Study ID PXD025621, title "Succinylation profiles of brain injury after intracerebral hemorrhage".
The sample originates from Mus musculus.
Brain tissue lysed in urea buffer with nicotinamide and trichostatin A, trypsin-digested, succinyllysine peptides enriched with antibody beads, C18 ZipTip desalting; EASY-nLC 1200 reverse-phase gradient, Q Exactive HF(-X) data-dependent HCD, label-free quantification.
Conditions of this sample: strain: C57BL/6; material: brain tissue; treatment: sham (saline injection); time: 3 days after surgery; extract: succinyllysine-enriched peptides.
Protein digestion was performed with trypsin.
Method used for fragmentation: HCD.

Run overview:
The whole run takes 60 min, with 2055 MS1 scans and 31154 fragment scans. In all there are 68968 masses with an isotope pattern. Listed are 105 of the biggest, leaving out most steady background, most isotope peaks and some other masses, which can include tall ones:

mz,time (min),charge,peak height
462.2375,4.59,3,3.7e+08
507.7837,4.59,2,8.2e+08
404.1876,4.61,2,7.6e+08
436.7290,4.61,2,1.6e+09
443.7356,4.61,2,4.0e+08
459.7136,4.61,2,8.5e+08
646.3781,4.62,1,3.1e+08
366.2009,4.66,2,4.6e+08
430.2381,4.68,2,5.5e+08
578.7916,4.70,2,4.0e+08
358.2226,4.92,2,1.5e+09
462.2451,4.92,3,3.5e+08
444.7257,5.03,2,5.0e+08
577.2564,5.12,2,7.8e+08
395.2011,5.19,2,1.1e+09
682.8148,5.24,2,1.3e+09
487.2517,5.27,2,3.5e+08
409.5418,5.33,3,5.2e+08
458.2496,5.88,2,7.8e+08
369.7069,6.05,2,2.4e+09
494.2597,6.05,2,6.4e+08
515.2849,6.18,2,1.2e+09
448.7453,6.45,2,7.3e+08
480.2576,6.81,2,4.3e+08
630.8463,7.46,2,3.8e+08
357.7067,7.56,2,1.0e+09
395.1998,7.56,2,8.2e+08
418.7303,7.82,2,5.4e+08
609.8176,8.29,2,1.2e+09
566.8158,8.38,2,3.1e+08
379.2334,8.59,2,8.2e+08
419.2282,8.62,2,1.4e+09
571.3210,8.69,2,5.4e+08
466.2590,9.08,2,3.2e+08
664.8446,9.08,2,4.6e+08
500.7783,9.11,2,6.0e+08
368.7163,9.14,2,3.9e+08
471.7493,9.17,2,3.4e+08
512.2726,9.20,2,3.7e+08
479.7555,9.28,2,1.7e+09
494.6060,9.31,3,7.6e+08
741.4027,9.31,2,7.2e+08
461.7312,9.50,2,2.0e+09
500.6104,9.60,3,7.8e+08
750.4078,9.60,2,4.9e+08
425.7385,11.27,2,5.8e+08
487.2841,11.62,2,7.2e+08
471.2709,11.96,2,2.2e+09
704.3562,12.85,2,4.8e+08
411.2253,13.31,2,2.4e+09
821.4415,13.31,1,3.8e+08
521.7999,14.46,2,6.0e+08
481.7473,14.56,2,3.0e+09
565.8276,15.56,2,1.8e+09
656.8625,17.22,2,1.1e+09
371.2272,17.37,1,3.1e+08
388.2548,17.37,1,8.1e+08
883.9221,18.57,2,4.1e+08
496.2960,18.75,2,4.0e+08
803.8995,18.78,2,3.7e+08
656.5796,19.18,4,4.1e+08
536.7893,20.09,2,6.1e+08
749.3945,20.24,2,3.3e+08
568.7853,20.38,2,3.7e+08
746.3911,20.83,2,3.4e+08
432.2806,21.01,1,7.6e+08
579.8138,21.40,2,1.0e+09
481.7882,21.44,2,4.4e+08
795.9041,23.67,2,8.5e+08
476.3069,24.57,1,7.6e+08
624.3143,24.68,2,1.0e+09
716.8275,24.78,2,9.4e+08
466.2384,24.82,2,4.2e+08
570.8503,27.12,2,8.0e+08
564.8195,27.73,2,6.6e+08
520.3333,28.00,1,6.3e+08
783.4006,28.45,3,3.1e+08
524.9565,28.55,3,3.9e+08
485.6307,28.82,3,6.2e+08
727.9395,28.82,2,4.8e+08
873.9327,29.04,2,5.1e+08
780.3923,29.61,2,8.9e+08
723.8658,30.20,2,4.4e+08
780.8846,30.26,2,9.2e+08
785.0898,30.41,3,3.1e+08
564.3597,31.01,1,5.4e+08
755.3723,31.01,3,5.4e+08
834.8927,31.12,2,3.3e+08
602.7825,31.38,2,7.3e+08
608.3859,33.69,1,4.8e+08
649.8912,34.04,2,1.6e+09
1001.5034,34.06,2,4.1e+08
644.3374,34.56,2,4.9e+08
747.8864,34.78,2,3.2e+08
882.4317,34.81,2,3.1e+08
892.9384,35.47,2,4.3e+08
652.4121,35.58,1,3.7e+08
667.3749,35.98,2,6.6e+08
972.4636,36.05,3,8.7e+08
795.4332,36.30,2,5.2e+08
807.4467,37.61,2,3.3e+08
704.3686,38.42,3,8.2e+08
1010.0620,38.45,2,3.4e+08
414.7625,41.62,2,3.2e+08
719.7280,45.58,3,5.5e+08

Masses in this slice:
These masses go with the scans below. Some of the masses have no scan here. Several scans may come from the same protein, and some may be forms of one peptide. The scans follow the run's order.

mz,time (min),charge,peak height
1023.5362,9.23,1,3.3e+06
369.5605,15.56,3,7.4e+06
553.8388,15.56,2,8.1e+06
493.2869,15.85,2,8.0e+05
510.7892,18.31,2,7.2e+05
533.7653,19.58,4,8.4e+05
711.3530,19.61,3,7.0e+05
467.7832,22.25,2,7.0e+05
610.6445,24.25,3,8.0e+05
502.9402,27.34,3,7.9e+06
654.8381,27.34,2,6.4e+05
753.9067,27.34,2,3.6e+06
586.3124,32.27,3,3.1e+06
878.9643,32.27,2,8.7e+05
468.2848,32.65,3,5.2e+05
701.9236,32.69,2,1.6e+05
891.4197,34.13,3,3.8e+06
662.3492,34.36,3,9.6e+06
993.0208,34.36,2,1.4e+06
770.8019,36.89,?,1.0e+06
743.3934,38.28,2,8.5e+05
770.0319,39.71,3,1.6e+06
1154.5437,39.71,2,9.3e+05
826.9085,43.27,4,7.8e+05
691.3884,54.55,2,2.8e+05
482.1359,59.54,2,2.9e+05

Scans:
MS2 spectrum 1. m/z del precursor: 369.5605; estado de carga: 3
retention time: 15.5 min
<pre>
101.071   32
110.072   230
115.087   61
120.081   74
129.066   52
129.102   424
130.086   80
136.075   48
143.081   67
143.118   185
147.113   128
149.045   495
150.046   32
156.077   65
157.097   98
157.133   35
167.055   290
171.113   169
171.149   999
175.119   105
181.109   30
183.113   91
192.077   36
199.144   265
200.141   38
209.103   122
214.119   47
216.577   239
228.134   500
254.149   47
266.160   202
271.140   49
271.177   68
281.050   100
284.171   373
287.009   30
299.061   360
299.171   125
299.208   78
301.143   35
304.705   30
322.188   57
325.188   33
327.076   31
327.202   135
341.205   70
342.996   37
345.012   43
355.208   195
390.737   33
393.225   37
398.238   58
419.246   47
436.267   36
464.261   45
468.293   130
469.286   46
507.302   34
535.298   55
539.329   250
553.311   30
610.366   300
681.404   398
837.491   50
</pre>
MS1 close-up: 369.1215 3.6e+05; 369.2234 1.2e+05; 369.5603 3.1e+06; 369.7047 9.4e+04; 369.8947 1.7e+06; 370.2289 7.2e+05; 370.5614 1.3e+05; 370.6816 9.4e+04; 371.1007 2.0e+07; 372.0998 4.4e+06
What each peak is:
147.113	y_1 +K
284.171	y_2 +H
355.208	y_3 +A
468.293	y_4 +L
539.329	y_5 +A
610.366	y_6 +A
681.404	y_7 +A
341.205	y_7^2
390.737	y_8^2 +V
837.491	y_9 +G
419.246	y_9^2
199.144	b_2 +VV
327.202	b_4 +AG
129.102	y_1-H2O
130.086	y_1-NH3
266.160	y_2-H2O
171.149	a_2
299.208	a_4
101.071	internal AG-CO
115.087	internal AA-CO
129.066	internal AG
143.081	internal AA
143.118	internal VA-CO
157.097	internal GV
171.113	internal VA
181.109	internal AH-CO
209.103	internal AH
214.119	internal AAA
228.134	internal VAG
299.171	internal AGVA
322.188	internal LAH
393.225	internal ALAH
110.072	imm. H
Top hit: VVAGVAAALAHK (0.99)

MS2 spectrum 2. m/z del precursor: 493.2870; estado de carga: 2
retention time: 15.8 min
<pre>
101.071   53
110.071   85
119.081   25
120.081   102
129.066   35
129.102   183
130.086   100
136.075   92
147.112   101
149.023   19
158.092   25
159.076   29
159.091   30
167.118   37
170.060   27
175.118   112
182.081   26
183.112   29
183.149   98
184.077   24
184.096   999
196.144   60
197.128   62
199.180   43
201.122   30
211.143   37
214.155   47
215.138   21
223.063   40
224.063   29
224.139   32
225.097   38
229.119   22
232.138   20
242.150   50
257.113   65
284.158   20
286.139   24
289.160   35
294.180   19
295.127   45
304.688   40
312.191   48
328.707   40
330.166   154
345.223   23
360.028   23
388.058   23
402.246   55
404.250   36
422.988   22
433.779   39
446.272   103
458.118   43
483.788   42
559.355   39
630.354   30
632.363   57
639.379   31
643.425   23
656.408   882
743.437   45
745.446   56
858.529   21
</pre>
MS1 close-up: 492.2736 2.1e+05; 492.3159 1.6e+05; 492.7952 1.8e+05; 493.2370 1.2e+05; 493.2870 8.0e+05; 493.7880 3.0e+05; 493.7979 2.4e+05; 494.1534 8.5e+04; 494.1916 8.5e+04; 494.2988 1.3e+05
What each peak is: none made
Top hit: none found

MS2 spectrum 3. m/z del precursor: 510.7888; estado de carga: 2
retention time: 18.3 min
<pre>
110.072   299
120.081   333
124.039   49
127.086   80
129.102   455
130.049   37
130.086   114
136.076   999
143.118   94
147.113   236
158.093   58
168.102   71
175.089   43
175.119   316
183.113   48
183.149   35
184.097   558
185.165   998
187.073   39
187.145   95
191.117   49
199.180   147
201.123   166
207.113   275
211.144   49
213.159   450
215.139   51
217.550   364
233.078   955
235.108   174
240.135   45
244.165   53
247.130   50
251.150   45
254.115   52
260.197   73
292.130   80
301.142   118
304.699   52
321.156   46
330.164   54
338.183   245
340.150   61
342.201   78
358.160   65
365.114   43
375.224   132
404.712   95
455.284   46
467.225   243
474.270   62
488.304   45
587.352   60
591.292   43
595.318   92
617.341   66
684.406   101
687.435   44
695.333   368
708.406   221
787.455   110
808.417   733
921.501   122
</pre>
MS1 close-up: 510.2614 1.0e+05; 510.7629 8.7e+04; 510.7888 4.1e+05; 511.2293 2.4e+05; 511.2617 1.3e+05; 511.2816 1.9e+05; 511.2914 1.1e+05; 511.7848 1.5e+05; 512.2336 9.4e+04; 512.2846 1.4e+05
What each peak is:
175.119	y_1 +R
338.183	y_2 +Y
467.225	y_3 +E
695.333	y_4 +K[+100.0160]
808.417	y_5 +L
404.712	y_5^2
921.501	y_6 +L
213.159	b_2 +VL
342.201	b_5^2 +LK[+100.0160]E
158.093	y_1-NH3
321.156	y_2-NH3
185.165	a_2
330.164	internal K[+100.0160]E-CO
340.150	internal K[+100.0160]E-H2O
358.160	internal K[+100.0160]E
455.284	internal LLK[+100.0160]
136.076	imm. Y
Top hit: VLLK[+100.0160]EYR (0.98)

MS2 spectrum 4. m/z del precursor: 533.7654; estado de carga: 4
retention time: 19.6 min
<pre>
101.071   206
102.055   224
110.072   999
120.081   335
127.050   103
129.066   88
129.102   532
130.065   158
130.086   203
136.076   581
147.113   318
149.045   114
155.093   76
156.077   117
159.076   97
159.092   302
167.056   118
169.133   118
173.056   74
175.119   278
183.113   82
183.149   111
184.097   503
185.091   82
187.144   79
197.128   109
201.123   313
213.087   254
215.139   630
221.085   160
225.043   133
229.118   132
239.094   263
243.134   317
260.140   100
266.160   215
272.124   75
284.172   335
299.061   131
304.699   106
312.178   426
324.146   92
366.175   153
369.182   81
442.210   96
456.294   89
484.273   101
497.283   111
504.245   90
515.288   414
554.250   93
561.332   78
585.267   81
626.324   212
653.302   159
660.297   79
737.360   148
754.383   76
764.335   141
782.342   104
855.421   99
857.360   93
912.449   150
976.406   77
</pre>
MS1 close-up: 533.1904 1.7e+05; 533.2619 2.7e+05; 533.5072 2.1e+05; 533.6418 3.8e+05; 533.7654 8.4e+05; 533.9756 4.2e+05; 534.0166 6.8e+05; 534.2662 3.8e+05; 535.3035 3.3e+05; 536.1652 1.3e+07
What each peak is:
147.113	y_1 +K
284.172	y_2 +H
497.283	y_4 +NV
626.324	y_5 +E
754.383	y_6 +Q
855.421	y_7 +T
912.449	y_8 +G
243.134	b_2 +IE
129.102	y_1-H2O
130.086	y_1-NH3
266.160	y_2-H2O
737.360	y_6-NH3
369.182	y_6-NH3^2
215.139	a_2
653.302	internal TWHK[+100.0160]
101.071	imm. Q
102.055	imm. E
110.072	imm. H
159.092	imm. W
Top hit: IETWHK[+100.0160]PDLGTQENVHK (0.99)

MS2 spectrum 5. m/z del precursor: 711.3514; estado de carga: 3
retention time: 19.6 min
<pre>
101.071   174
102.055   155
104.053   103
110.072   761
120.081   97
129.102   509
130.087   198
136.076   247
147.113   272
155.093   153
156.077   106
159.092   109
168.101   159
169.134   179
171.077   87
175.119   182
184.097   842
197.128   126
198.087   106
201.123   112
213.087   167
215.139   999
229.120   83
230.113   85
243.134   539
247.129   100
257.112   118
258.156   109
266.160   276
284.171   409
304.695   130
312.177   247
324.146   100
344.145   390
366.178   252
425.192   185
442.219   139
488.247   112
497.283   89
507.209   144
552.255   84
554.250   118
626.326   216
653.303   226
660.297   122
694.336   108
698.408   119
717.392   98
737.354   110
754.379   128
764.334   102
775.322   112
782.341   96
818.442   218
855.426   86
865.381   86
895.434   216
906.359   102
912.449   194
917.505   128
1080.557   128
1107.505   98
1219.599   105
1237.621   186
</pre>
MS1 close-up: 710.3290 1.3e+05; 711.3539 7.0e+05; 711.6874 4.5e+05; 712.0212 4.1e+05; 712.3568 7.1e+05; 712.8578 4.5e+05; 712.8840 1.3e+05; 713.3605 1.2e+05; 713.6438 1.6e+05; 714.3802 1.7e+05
Same neutral mass as scan 4, at another charge and at about the same time. Recurring here: that scan's b_2, y_1, y_2, y_4, y_5, y_6, y_7 and y_8.
What each peak is:
147.113	y_1 +K
284.171	y_2 +H
497.283	y_4 +NV
626.326	y_5 +E
754.379	y_6 +Q
855.426	y_7 +T
912.449	y_8 +G
1237.621	y_11 +PDL
243.134	b_2 +IE
895.434	b_6
1107.505	b_8 +PD
554.250	b_8^2
129.102	y_1-H2O
130.087	y_1-NH3
266.160	y_2-H2O
737.354	y_6-NH3
1219.599	y_11-H2O
215.139	a_2
425.192	internal TWH
552.255	internal WHK[+100.0160]
653.303	internal TWHK[+100.0160]
101.071	imm. Q
102.055	imm. E
110.072	imm. H
159.092	imm. W
Top hit: IETWHK[+100.0160]PDLGTQENVHK (0.99)

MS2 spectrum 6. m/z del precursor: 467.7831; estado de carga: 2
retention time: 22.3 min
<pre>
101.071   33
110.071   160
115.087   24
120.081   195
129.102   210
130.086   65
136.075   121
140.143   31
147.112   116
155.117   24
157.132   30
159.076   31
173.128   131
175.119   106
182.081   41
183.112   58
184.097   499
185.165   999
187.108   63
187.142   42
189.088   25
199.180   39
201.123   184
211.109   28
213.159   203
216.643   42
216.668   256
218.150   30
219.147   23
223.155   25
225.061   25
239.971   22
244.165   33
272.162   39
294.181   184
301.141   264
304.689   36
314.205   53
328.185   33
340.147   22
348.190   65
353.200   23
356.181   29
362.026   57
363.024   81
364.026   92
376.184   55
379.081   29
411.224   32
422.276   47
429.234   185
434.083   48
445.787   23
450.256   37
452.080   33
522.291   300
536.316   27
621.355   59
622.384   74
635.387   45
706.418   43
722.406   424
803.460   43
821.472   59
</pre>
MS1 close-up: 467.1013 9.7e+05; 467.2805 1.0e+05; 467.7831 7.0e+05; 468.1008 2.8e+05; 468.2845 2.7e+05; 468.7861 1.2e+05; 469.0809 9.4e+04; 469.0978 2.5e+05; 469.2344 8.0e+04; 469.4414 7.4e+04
What each peak is:
147.112	y_1 +K
294.181	y_2 +F
522.291	y_3 +K[+100.0160]
621.355	y_4 +V
722.406	y_5 +T
821.472	y_6 +V
213.159	b_2 +LV
314.205	b_3 +T
129.102	y_1-H2O
130.086	y_1-NH3
803.460	y_6-H2O
185.165	a_2
173.128	internal VT-CO
183.112	internal VT-H2O
201.123	internal VT
328.185	internal VK[+100.0160]
348.190	internal K[+100.0160]F-CO
376.184	internal K[+100.0160]F
411.224	internal TVK[+100.0160]-H2O
429.234	internal TVK[+100.0160]
120.081	imm. F
Top hit: LVTVK[+100.0160]FK (0.99)

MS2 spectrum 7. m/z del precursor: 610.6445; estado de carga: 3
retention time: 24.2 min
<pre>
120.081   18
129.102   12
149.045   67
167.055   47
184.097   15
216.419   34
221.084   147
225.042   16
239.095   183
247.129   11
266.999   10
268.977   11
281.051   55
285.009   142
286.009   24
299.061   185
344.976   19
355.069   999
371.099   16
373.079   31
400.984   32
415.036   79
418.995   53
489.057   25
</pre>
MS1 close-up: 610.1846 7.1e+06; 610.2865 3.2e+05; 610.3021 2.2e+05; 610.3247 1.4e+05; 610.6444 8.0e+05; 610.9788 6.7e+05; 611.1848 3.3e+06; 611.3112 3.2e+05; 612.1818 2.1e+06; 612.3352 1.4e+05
What each peak is:
247.129	y_1 +K[+100.0160]
120.081	imm. F
Top hit: HLGKDFTPAAQAAFQK[+100.0160] (0.55)

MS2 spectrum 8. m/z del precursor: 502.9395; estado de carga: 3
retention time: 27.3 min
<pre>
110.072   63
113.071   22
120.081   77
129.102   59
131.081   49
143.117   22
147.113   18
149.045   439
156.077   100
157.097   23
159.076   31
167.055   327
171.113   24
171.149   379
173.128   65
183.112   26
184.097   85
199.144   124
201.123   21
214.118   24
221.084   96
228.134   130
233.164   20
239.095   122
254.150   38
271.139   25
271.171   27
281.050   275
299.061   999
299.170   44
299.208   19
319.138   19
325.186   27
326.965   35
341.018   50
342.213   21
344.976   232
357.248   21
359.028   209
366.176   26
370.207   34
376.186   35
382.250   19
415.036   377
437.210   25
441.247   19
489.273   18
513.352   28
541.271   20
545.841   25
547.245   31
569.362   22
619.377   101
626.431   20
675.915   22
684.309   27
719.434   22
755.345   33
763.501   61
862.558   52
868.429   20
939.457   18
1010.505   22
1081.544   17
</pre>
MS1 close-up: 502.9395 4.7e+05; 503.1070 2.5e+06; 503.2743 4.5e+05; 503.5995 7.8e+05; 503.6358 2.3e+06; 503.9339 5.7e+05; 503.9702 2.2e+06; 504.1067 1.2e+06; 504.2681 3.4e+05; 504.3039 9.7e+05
Relative to scan 1, this peptide measures about 400.14 Da heavier. Recurring here: that scan's b_2. Shifted by that mass: scan 1's y_1 to 547.245 (y_3 here), y_2 to 684.309 (y_4 here), y_3 to 755.345 (y_5 here), y_4 to 868.429 (y_6 here), y_5 to 939.457 (y_7 here).
What each peak is:
156.077	y_1 +H
319.138	y_2 +Y
547.245	y_3 +K[+100.0160]
684.309	y_4 +H
755.345	y_5 +A
868.429	y_6 +L
939.457	y_7 +A
1010.505	y_8 +A
1081.544	y_9 +A
541.271	y_9^2
199.144	b_2 +VV
171.149	a_2
110.072	imm. H
Top hit: VVAGVAAALAHK[+100.0160]YH (0.99)

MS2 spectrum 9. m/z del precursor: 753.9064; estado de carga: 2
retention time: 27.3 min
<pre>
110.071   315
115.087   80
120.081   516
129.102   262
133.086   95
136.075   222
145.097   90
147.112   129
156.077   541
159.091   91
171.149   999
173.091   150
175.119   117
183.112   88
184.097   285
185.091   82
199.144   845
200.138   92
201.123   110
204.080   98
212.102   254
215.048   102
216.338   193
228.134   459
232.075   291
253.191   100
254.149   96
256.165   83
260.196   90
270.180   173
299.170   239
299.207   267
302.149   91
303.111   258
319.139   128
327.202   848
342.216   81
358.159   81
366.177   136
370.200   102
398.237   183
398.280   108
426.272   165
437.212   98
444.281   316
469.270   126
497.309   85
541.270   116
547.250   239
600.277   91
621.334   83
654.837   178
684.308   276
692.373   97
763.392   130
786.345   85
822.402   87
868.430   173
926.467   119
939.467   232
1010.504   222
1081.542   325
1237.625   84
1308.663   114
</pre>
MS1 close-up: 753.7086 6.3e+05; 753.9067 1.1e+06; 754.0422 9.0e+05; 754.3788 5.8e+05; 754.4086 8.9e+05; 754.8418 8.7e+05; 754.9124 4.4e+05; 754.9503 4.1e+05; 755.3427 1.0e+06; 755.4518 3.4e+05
Same neutral mass as scan 8, at another charge and at about the same time. The peaks in common include that scan's y_2, y_3, y_4, y_6, y_7, y_8, y_9 and y_9^2.
What each peak is:
156.077	y_1 +H
319.139	y_2 +Y
547.250	y_3 +K[+100.0160]
684.308	y_4 +H
868.430	y_6 +LA
939.467	y_7 +A
1010.504	y_8 +A
1081.542	y_9 +A
541.270	y_9^2
1237.625	y_11 +GV
1308.663	y_12 +A
654.837	y_12^2
199.144	b_2 +VV
270.180	b_3 +A
327.202	b_4 +G
426.272	b_5 +V
497.309	b_6 +A
171.149	a_2
299.207	a_4
228.134	internal VAG
256.165	internal AAL
299.170	internal AGVA
366.177	internal HK[+100.0160]
437.212	internal AHK[+100.0160]
600.277	internal AHK[+100.0160]Y
110.071	imm. H
136.075	imm. Y
Top hit: VVAGVAAALAHK[+100.0160]YH (0.99)

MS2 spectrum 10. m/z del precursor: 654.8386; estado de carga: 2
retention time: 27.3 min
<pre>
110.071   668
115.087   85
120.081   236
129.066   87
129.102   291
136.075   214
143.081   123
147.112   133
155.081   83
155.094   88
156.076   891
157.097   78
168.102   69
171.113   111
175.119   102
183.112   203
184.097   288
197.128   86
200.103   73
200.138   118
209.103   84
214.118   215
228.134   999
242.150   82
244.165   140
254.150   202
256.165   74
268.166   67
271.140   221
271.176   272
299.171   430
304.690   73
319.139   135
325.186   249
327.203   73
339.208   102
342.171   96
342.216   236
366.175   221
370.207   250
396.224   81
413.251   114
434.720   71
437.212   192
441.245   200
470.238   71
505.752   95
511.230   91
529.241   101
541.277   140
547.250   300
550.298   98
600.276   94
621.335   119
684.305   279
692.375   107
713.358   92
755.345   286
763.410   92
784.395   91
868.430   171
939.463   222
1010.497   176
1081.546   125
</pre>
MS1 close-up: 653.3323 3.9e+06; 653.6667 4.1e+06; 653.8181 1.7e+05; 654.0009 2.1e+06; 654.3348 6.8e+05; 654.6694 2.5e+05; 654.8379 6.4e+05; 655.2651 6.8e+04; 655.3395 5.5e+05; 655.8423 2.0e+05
Against scan 8, the neutral mass is about 198.13 Da lighter. The two peak together, so the shorter may have broken off the longer in the ion source. Shared peaks include scan 8's y_3, y_4, y_5, y_6, y_7, y_8, y_9 and y_9^2.
What each peak is:
156.076	y_1 +H
319.139	y_2 +Y
547.250	y_3 +K[+100.0160]
684.305	y_4 +H
755.345	y_5 +A
868.430	y_6 +L
434.720	y_6^2
939.463	y_7 +A
470.238	y_7^2
1010.497	y_8 +A
505.752	y_8^2
1081.546	y_9 +A
541.277	y_9^2
129.066	b_2 +AG
228.134	b_3 +V
299.171	b_4 +A
370.207	b_5 +A
441.245	b_6 +A
529.241	y_3-H2O
200.138	a_3
271.176	a_4
342.216	a_5
413.251	a_6
115.087	internal AA-CO
129.102	internal GV-CO
143.081	internal AA
157.097	internal GV
171.113	internal VA
209.103	internal AH
214.118	internal AAA
242.150	internal VAA
256.165	internal AAL
327.203	internal AAAL
366.175	internal HK[+100.0160]
437.212	internal AHK[+100.0160]
550.298	internal LAHK[+100.0160]
600.276	internal AHK[+100.0160]Y
110.071	imm. H
136.075	imm. Y
Top hit: AGVAAALAHK[+100.0160]YH (0.90)

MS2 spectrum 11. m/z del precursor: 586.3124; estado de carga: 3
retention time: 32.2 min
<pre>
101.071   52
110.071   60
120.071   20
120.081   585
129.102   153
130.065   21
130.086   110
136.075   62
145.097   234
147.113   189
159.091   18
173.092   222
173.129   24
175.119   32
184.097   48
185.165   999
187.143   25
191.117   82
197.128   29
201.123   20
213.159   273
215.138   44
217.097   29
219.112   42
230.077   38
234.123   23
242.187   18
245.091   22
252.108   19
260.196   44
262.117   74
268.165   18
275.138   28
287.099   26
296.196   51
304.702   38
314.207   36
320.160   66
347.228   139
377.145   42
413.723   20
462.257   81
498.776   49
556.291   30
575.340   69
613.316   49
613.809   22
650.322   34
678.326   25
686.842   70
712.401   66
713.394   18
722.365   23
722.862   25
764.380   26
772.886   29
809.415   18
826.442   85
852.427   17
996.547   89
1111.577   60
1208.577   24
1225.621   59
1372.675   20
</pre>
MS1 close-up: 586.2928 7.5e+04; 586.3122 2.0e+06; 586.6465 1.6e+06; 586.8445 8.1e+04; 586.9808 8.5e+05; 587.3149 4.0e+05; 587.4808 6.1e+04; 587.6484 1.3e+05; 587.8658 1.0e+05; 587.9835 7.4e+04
What each peak is:
147.113	y_1 +K
260.196	y_2 +L
347.228	y_3 +S
462.257	y_4 +D
575.340	y_5 +L
712.401	y_6 +H
826.442	y_7 +N
413.723	y_7^2
996.547	y_9 +GL
498.776	y_9^2
1111.577	y_10 +D
556.291	y_10^2
1225.621	y_11 +N
613.316	y_11^2
1372.675	y_12 +F
686.842	y_12^2
722.365	y_13^2 +A
772.886	y_14^2 +T
213.159	b_2 +VI
314.207	b_3 +T
129.102	y_1-H2O
130.086	y_1-NH3
242.187	y_2-H2O
809.415	y_7-NH3
1208.577	y_11-NH3
678.326	y_12-NH3^2
764.380	y_14-NH3^2
296.196	b_3-H2O
185.165	a_2
145.097	internal TA-CO
173.092	internal TA
173.129	internal SL-CO
187.143	internal IT-CO
191.117	internal AF-CO
197.128	internal IT-H2O
201.123	internal SL
215.138	internal IT
219.112	internal AF
230.077	internal ND
234.123	internal FN-CO
252.108	internal NH
262.117	internal FN
287.099	internal NDG
320.160	internal TAF
377.145	internal FND
110.071	imm. H
120.081	imm. F
722.862	y_13^2 13C
Top hit: VITAFNDGLNHLDSLK (0.99)

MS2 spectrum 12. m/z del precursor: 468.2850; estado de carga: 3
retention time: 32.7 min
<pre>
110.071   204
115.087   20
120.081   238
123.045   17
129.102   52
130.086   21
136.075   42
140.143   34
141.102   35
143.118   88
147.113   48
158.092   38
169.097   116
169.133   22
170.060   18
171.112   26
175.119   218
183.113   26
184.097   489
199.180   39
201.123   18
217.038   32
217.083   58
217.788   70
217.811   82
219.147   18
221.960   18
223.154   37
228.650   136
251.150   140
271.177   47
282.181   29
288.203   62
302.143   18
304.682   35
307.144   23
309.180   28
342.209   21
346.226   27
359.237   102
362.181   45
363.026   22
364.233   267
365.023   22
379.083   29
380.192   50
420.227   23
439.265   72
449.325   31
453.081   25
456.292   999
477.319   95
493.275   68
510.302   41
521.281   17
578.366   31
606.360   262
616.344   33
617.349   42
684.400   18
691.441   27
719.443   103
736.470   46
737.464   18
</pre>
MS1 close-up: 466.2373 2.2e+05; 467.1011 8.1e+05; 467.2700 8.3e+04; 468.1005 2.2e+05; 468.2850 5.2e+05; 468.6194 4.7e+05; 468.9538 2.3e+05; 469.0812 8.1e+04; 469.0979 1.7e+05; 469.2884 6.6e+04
What each peak is:
175.119	y_1 +R
288.203	y_2 +I
359.237	y_3 +A
456.292	y_4 +P
228.650	y_4^2
684.400	y_5 +K[+100.0160]
364.233	b_3 +LIH
477.319	b_4 +L
606.360	b_5 +E
719.443	b_6 +I
158.092	y_1-NH3
271.177	y_2-NH3
342.209	y_3-NH3
439.265	y_4-NH3
346.226	b_3-H2O
199.180	a_2
449.325	a_4
578.366	a_5
141.102	internal PA-CO
169.097	internal PA
223.154	internal IH-CO
251.150	internal IH
282.181	internal PAI
362.181	internal HLE-H2O
380.192	internal HLE
493.275	internal IHLE
110.071	imm. H
Top hit: LIHLEIK[+100.0160]PAIR (0.99)

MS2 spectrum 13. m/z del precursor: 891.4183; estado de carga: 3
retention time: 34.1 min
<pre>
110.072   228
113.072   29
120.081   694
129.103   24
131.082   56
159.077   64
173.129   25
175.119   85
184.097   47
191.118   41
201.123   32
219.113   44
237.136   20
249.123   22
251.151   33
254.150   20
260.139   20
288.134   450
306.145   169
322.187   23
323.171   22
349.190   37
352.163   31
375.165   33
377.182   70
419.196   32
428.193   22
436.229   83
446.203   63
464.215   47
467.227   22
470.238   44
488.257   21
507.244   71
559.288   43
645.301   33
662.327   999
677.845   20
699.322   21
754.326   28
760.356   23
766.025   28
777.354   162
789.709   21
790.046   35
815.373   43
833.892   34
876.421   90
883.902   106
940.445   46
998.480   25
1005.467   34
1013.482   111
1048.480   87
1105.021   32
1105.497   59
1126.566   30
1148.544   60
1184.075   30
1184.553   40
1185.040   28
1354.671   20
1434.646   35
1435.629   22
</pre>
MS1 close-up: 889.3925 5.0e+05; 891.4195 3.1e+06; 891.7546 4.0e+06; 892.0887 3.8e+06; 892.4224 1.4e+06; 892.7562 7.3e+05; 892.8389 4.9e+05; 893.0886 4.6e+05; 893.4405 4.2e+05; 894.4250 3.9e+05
What each peak is:
175.119	y_1 +R
322.187	y_2 +F
436.229	y_3 +N
662.327	y_5 +PE
777.354	y_6 +D
876.421	y_7 +V
1013.482	y_8 +H
507.244	y_8^2
1126.566	y_9 +L
1354.671	y_10 +K[+100.0160]
677.845	y_10^2
815.373	y_12^2 +C[+57.0215]D
883.902	y_13^2 +H
940.445	y_14^2 +L
1048.480	y_16^2 +SE
1105.021	y_17^2 +L
1148.544	y_18^2 +S
789.709	y_19^3 +A
159.077	b_2 +GT
306.145	b_3 +F
377.182	b_4 +A
464.215	b_5 +S
645.301	y_5-NH3
288.134	b_3-H2O
446.203	b_5-H2O
559.288	b_6-H2O
131.082	a_2
349.190	a_4
173.129	internal SL-CO
191.118	internal FA-CO
201.123	internal SL
219.113	internal FA
237.136	internal HV
249.123	internal TF
251.151	internal LH
352.163	internal HVD
467.227	internal SELH
110.072	imm. H
120.081	imm. F
790.046	y_19^3 13C
Top hit: GTFASLSELHC[+57.0215]DK[+100.0160]LHVDPENFR (0.99)

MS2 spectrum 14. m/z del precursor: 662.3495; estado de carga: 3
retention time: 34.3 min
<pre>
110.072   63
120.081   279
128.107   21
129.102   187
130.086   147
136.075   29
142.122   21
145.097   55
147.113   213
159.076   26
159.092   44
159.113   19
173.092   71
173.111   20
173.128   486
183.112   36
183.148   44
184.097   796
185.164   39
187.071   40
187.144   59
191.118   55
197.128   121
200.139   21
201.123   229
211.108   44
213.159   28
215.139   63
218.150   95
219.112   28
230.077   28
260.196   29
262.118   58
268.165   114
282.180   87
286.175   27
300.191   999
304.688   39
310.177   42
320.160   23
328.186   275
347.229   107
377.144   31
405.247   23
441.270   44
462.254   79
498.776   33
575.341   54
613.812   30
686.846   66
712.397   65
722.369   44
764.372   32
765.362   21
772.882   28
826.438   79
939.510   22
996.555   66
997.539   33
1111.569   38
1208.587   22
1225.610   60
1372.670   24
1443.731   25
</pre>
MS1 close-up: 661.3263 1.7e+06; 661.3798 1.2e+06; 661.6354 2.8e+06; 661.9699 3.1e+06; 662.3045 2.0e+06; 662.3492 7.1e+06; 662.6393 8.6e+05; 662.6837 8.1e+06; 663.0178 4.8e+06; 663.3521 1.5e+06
Against scan 11, the neutral mass is about 228.11 Da heavier. The peaks in common include scan 11's y_9, y_9^2, y_10, y_11, y_12, y_12^2, y_13^2 and y_14^2. Shifted by that mass: scan 11's b_2 to 441.270 (b_3 here).
What each peak is:
147.113	y_1 +K
260.196	y_2 +L
347.229	y_3 +S
462.254	y_4 +D
575.341	y_5 +L
712.397	y_6 +H
826.438	y_7 +N
939.510	y_8 +L
996.555	y_9 +G
498.776	y_9^2
1111.569	y_10 +D
1225.610	y_11 +N
1372.670	y_12 +F
686.846	y_12^2
1443.731	y_13 +A
722.369	y_13^2
772.882	y_14^2 +T
328.186	b_2 +K[+100.0160]V
441.270	b_3 +I
129.102	y_1-H2O
130.086	y_1-NH3
1208.587	y_11-NH3
764.372	y_14-NH3^2
310.177	b_2-H2O
201.123	a_1
300.191	a_2
145.097	internal TA-CO
173.092	internal TA
185.164	internal VI-CO
187.144	internal IT-CO
191.118	internal AF-CO
197.128	internal IT-H2O
213.159	internal VI
215.139	internal IT
219.112	internal AF
230.077	internal ND
262.118	internal FN
268.165	internal ITA-H2O
286.175	internal ITA
320.160	internal TAF
377.144	internal FND
110.072	imm. H
120.081	imm. F
Top hit: K[+100.0160]VITAFNDGLNHLDSLK (0.99)

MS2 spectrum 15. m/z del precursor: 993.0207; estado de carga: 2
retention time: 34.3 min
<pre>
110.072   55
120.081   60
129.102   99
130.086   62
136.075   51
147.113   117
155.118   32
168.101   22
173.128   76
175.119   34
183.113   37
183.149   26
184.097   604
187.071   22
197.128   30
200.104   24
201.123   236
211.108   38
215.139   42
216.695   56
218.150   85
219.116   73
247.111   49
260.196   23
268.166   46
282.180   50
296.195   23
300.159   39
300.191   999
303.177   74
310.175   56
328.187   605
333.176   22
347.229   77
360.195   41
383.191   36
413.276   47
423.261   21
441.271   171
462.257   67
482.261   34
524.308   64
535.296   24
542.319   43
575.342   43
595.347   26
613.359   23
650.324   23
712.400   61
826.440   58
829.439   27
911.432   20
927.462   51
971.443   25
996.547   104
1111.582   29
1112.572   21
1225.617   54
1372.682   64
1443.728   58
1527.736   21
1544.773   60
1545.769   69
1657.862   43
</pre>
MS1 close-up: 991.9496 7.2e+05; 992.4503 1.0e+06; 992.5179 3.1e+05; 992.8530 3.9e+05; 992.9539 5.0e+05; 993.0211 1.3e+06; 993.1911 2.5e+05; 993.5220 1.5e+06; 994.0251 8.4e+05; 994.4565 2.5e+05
The same neutral mass as scan 14, in a different charge state and at about the same time. The peaks in common include scan 14's y_5, y_6, y_7, y_9, y_10, y_11, y_12 and y_13.
What each peak is:
147.113	y_1 +K
260.196	y_2 +L
347.229	y_3 +S
462.257	y_4 +D
575.342	y_5 +L
712.400	y_6 +H
826.440	y_7 +N
996.547	y_9 +GL
1111.582	y_10 +D
1225.617	y_11 +N
1372.682	y_12 +F
1443.728	y_13 +A
1544.773	y_14 +T
1657.862	y_15 +I
829.439	y_15^2
328.187	b_2 +K[+100.0160]V
441.271	b_3 +I
542.319	b_4 +T
613.359	b_5 +A
129.102	y_1-H2O
130.086	y_1-NH3
1527.736	y_14-NH3
310.175	b_2-H2O
423.261	b_3-H2O
524.308	b_4-H2O
595.347	b_5-H2O
201.123	a_1
300.191	a_2
413.276	a_3
197.128	internal IT-H2O
215.139	internal IT
110.072	imm. H
120.081	imm. F
1545.769	y_14 13C
Top hit: K[+100.0160]VITAFNDGLNHLDSLK (0.99)

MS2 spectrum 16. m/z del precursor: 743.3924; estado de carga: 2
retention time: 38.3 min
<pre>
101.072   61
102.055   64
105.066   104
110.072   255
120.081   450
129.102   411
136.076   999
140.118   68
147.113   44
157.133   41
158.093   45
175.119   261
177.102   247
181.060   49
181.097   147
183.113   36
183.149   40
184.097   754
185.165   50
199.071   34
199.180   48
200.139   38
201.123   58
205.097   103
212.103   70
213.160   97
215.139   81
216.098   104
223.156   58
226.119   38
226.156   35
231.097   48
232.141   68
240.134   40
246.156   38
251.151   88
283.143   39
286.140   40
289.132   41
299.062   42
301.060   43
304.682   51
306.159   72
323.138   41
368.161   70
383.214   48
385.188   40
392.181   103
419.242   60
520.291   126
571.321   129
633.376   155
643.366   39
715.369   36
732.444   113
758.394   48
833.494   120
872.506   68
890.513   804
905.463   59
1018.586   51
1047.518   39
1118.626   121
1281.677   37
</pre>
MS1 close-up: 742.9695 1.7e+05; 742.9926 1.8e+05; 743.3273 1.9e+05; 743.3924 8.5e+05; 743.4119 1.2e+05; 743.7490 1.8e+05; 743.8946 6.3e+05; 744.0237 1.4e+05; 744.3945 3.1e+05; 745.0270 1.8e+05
What each peak is:
175.119	y_1 +R
306.159	y_2 +M
419.242	y_3 +L
520.291	y_4 +T
633.376	y_5 +L
732.444	y_6 +V
833.494	y_7 +T
890.513	y_8 +G
1118.626	y_9 +K[+100.0160]
1281.677	y_10 +Y
205.097	b_2 +GF
368.161	b_3 +Y
158.093	y_1-NH3
289.132	y_2-NH3
872.506	y_8-H2O
177.102	a_2
183.113	internal TV-H2O
185.165	internal VL-CO
201.123	internal TV
213.160	internal VL
215.139	internal LT
286.140	internal K[+100.0160]G
392.181	internal YK[+100.0160]
120.081	imm. F
136.076	imm. Y
Top hit: GFYK[+100.0160]GTVLTLMR (0.99)

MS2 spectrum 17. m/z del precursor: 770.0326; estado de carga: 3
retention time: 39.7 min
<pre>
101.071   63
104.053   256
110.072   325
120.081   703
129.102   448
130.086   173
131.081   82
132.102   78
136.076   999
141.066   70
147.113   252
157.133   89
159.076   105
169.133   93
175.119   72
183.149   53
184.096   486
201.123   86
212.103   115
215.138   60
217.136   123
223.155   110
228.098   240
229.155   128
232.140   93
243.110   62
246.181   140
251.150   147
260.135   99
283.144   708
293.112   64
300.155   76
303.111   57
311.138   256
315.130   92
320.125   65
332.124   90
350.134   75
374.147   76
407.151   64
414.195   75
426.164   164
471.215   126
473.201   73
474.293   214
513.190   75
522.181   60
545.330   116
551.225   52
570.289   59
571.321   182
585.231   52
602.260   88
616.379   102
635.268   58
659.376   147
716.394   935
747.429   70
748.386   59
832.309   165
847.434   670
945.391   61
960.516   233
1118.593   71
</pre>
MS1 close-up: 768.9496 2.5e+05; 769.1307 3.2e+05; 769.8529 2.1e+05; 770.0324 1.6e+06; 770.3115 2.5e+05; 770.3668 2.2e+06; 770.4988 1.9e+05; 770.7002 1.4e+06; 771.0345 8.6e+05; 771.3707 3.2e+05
What each peak is:
147.113	y_1 +K
246.181	y_2 +V
474.293	y_3 +K[+100.0160]
545.330	y_4 +A
659.376	y_5 +N
716.394	y_6 +G
847.434	y_7 +M
960.516	y_8 +I
1118.593	y_10 +SA
311.138	b_2 +YF
426.164	b_3 +D
513.190	b_4 +S
832.309	b_7 +FGD
945.391	b_8 +L
129.102	y_1-H2O
130.086	y_1-NH3
229.155	y_2-NH3
283.144	a_2
131.081	internal SA-CO
141.066	internal SA-H2O
159.076	internal SA
201.123	internal LS
243.110	internal GNA
300.155	internal AK[+100.0160]
303.111	internal MGN
320.125	internal FGD
332.124	internal FDS-H2O
350.134	internal FDS
374.147	internal MGNA
414.195	internal NAK[+100.0160]
104.053	imm. M
120.081	imm. F
136.076	imm. Y
Top hit: YFDSFGDLSSASAIMGNAK[+100.0160]VK (0.99)

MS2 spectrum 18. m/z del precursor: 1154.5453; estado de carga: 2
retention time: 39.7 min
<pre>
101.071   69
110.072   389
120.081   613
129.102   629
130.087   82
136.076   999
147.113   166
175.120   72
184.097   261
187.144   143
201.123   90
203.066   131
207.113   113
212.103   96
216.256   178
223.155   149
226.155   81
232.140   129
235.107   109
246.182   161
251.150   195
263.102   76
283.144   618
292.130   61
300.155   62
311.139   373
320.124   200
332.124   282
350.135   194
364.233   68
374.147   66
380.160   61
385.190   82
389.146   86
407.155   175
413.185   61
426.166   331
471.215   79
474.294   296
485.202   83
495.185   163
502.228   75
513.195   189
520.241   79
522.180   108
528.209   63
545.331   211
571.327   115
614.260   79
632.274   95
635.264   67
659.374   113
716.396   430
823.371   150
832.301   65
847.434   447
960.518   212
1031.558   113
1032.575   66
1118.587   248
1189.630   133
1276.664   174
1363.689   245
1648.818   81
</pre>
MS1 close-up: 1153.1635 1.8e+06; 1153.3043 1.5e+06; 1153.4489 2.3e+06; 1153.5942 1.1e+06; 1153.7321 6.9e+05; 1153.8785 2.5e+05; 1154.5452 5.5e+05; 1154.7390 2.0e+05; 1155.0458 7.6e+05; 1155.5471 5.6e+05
The same neutral mass as scan 17, at another charge and at about the same time. Recurring here: that scan's y_2, y_3, y_4, y_5, y_6, y_7, y_8 and y_10.
What each peak is:
147.113	y_1 +K
246.182	y_2 +V
474.294	y_3 +K[+100.0160]
545.331	y_4 +A
659.374	y_5 +N
716.396	y_6 +G
847.434	y_7 +M
960.518	y_8 +I
1031.558	y_9 +A
1118.587	y_10 +S
1189.630	y_11 +A
1276.664	y_12 +S
1363.689	y_13 +S
1648.818	y_16 +GDL
311.139	b_2 +YF
426.166	b_3 +D
513.195	b_4 +S
129.102	y_1-H2O
130.087	y_1-NH3
495.185	b_4-H2O
283.144	a_2
485.202	a_4
201.123	internal LS
203.066	internal DS
207.113	internal SF-CO
235.107	internal SF
263.102	internal FD
292.130	internal SFG
300.155	internal AK[+100.0160]
320.124	internal FGD
332.124	internal FDS-H2O
350.135	internal FDS
374.147	internal MGNA
407.155	internal DSFG
120.081	imm. F
136.076	imm. Y
Top hit: YFDSFGDLSSASAIMGNAK[+100.0160]VK (0.99)

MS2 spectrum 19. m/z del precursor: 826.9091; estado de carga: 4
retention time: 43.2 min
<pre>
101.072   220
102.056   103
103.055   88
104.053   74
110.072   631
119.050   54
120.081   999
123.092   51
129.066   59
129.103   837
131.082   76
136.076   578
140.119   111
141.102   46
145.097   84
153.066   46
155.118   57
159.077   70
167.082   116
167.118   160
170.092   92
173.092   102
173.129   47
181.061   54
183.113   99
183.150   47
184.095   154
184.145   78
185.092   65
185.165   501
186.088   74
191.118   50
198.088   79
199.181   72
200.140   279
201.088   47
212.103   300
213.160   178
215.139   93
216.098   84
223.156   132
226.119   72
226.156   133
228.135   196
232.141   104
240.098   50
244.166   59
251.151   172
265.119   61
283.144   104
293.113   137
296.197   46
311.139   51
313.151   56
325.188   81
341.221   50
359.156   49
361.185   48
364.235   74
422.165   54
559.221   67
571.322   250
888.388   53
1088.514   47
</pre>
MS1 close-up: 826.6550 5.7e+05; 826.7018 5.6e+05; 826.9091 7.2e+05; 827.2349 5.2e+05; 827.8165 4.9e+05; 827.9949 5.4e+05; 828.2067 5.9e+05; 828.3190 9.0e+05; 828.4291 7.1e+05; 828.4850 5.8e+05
What each peak is:
422.165	y_3 +C[+57.0215]DK
559.221	y_4 +H
888.388	y_7 +SEL
1088.514	y_9 +SL
213.160	b_2 +VI
129.103	y_1-H2O
296.197	b_3-H2O
185.165	a_2
102.056	imm. E
110.072	imm. H
120.081	imm. F
Top hit: VITAFNDGLNHLDSLK[+100.0160]GTFASLSELHC[+57.0215]DK isolated at M+2 (0.40)

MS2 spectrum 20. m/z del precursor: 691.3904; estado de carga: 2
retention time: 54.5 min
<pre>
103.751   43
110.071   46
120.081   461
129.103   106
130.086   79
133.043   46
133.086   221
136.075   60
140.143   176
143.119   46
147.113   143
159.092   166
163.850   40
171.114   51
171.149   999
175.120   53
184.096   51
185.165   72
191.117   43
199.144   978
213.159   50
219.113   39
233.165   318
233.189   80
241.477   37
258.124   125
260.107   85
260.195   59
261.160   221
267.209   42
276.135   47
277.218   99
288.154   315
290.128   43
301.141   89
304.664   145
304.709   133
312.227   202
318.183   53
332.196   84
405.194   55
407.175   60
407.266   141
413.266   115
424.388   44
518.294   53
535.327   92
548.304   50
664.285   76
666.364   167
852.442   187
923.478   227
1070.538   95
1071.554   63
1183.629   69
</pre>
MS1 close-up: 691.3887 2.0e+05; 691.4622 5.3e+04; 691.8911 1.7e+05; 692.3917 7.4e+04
What each peak is:
147.113	y_1 +K
260.195	y_2 +L
407.266	y_3 +F
535.327	y_4 +Q
666.364	y_5 +M
852.442	y_6 +W
923.478	y_7 +A
1070.538	y_8 +F
1183.629	y_9 +L
199.144	b_2 +VV
312.227	b_3 +L
129.103	y_1-H2O
130.086	y_1-NH3
518.294	y_4-NH3
171.149	a_2
185.165	internal VL-CO
191.117	internal FA-CO
213.159	internal VL
219.113	internal FA
233.165	internal LF-CO
258.124	internal AW
260.107	internal MQ
261.160	internal LF
276.135	internal QF
332.196	internal LFA
405.194	internal FAW
407.175	internal MQF
120.081	imm. F
159.092	imm. W
Top hit: VVLFAWMQFLK (0.99)

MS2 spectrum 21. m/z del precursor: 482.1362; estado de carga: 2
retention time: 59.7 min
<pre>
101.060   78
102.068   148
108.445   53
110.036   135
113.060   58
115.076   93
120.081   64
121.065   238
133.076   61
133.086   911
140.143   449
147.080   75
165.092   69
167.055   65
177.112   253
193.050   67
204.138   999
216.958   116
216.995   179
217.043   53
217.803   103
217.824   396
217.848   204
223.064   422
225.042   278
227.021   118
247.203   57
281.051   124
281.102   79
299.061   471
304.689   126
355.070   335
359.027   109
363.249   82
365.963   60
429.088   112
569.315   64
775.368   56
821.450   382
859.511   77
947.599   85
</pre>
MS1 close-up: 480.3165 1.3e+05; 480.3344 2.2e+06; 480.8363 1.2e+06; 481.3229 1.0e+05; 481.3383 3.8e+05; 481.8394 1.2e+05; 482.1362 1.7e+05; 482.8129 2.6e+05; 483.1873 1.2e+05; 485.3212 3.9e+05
What each peak is: none made
Top hit: unknown

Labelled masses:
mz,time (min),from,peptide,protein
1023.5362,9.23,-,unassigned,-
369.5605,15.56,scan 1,VVAGVAAALAHK,Hbb-bs
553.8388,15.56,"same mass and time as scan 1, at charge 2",VVAGVAAALAHK,Hbb-bs
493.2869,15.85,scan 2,unassigned,-
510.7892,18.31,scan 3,VLLK[+100.0160]EYR,Pitpna
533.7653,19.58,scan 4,IETWHK[+100.0160]PDLGTQENVHK,Pitpna
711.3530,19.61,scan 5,IETWHK[+100.0160]PDLGTQENVHK,Pitpna
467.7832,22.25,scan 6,LVTVK[+100.0160]FK,Pitpna
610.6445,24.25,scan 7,HLGKDFTPAAQAAFQK[+100.0160] (uncertain),"Hbb-bs (or a close relative), if the peptide is right"
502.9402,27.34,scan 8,VVAGVAAALAHK[+100.0160]YH,Hbb-bs
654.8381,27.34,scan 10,AGVAAALAHK[+100.0160]YH,Hbb-bs
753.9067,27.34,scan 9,VVAGVAAALAHK[+100.0160]YH,Hbb-bs
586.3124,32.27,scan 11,VITAFNDGLNHLDSLK,Hbb-bs
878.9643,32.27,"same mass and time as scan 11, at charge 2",VITAFNDGLNHLDSLK,Hbb-bs
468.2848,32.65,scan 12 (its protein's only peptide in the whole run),LIHLEIK[+100.0160]PAIR,Map2k1 (rests on one peptide)
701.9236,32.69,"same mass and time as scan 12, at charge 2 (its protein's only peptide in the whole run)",LIHLEIK[+100.0160]PAIR,Map2k1 (rests on one peptide)
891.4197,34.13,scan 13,GTFASLSELHC[+57.0215]DK[+100.0160]LHVDPENFR,Hbb-bs (or a close relative)
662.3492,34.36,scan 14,K[+100.0160]VITAFNDGLNHLDSLK,Hbb-bs
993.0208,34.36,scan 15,K[+100.0160]VITAFNDGLNHLDSLK,Hbb-bs
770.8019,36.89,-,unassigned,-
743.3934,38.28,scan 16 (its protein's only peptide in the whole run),GFYK[+100.0160]GTVLTLMR,Slc25a20 (rests on one peptide)
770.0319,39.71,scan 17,YFDSFGDLSSASAIMGNAK[+100.0160]VK,Hbb-bs
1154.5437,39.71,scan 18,YFDSFGDLSSASAIMGNAK[+100.0160]VK,Hbb-bs
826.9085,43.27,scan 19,VITAFNDGLNHLDSLK[+100.0160]GTFASLSELHC[+57.0215]DK isolated at M+2 (only a guess),"Hbb-bs, if the peptide is right"
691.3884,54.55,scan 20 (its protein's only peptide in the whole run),VVLFAWMQFLK,Rnf14 (rests on one peptide)
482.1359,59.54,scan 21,unassigned,-

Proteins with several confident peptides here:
- Scans 1, 8, 9, 10, 11, 13, 14, 15, 17 and 18: 7 peptides of Beta-globin (Hbb-bs, A8DUK4). These scans cover residues 42-62, 67-105 and 134-147 of its 147 residues. 1 of the peptides could also come from a close relative. Scans 7 and 19 may belong here too.
- Scans 3, 4, 5 and 6: 3 peptides of Phosphatidylinositol transfer protein alpha isoform (Pitpna, P53810). These scans cover residues 2-8, 112-128 and 196-202 of its 271 residues.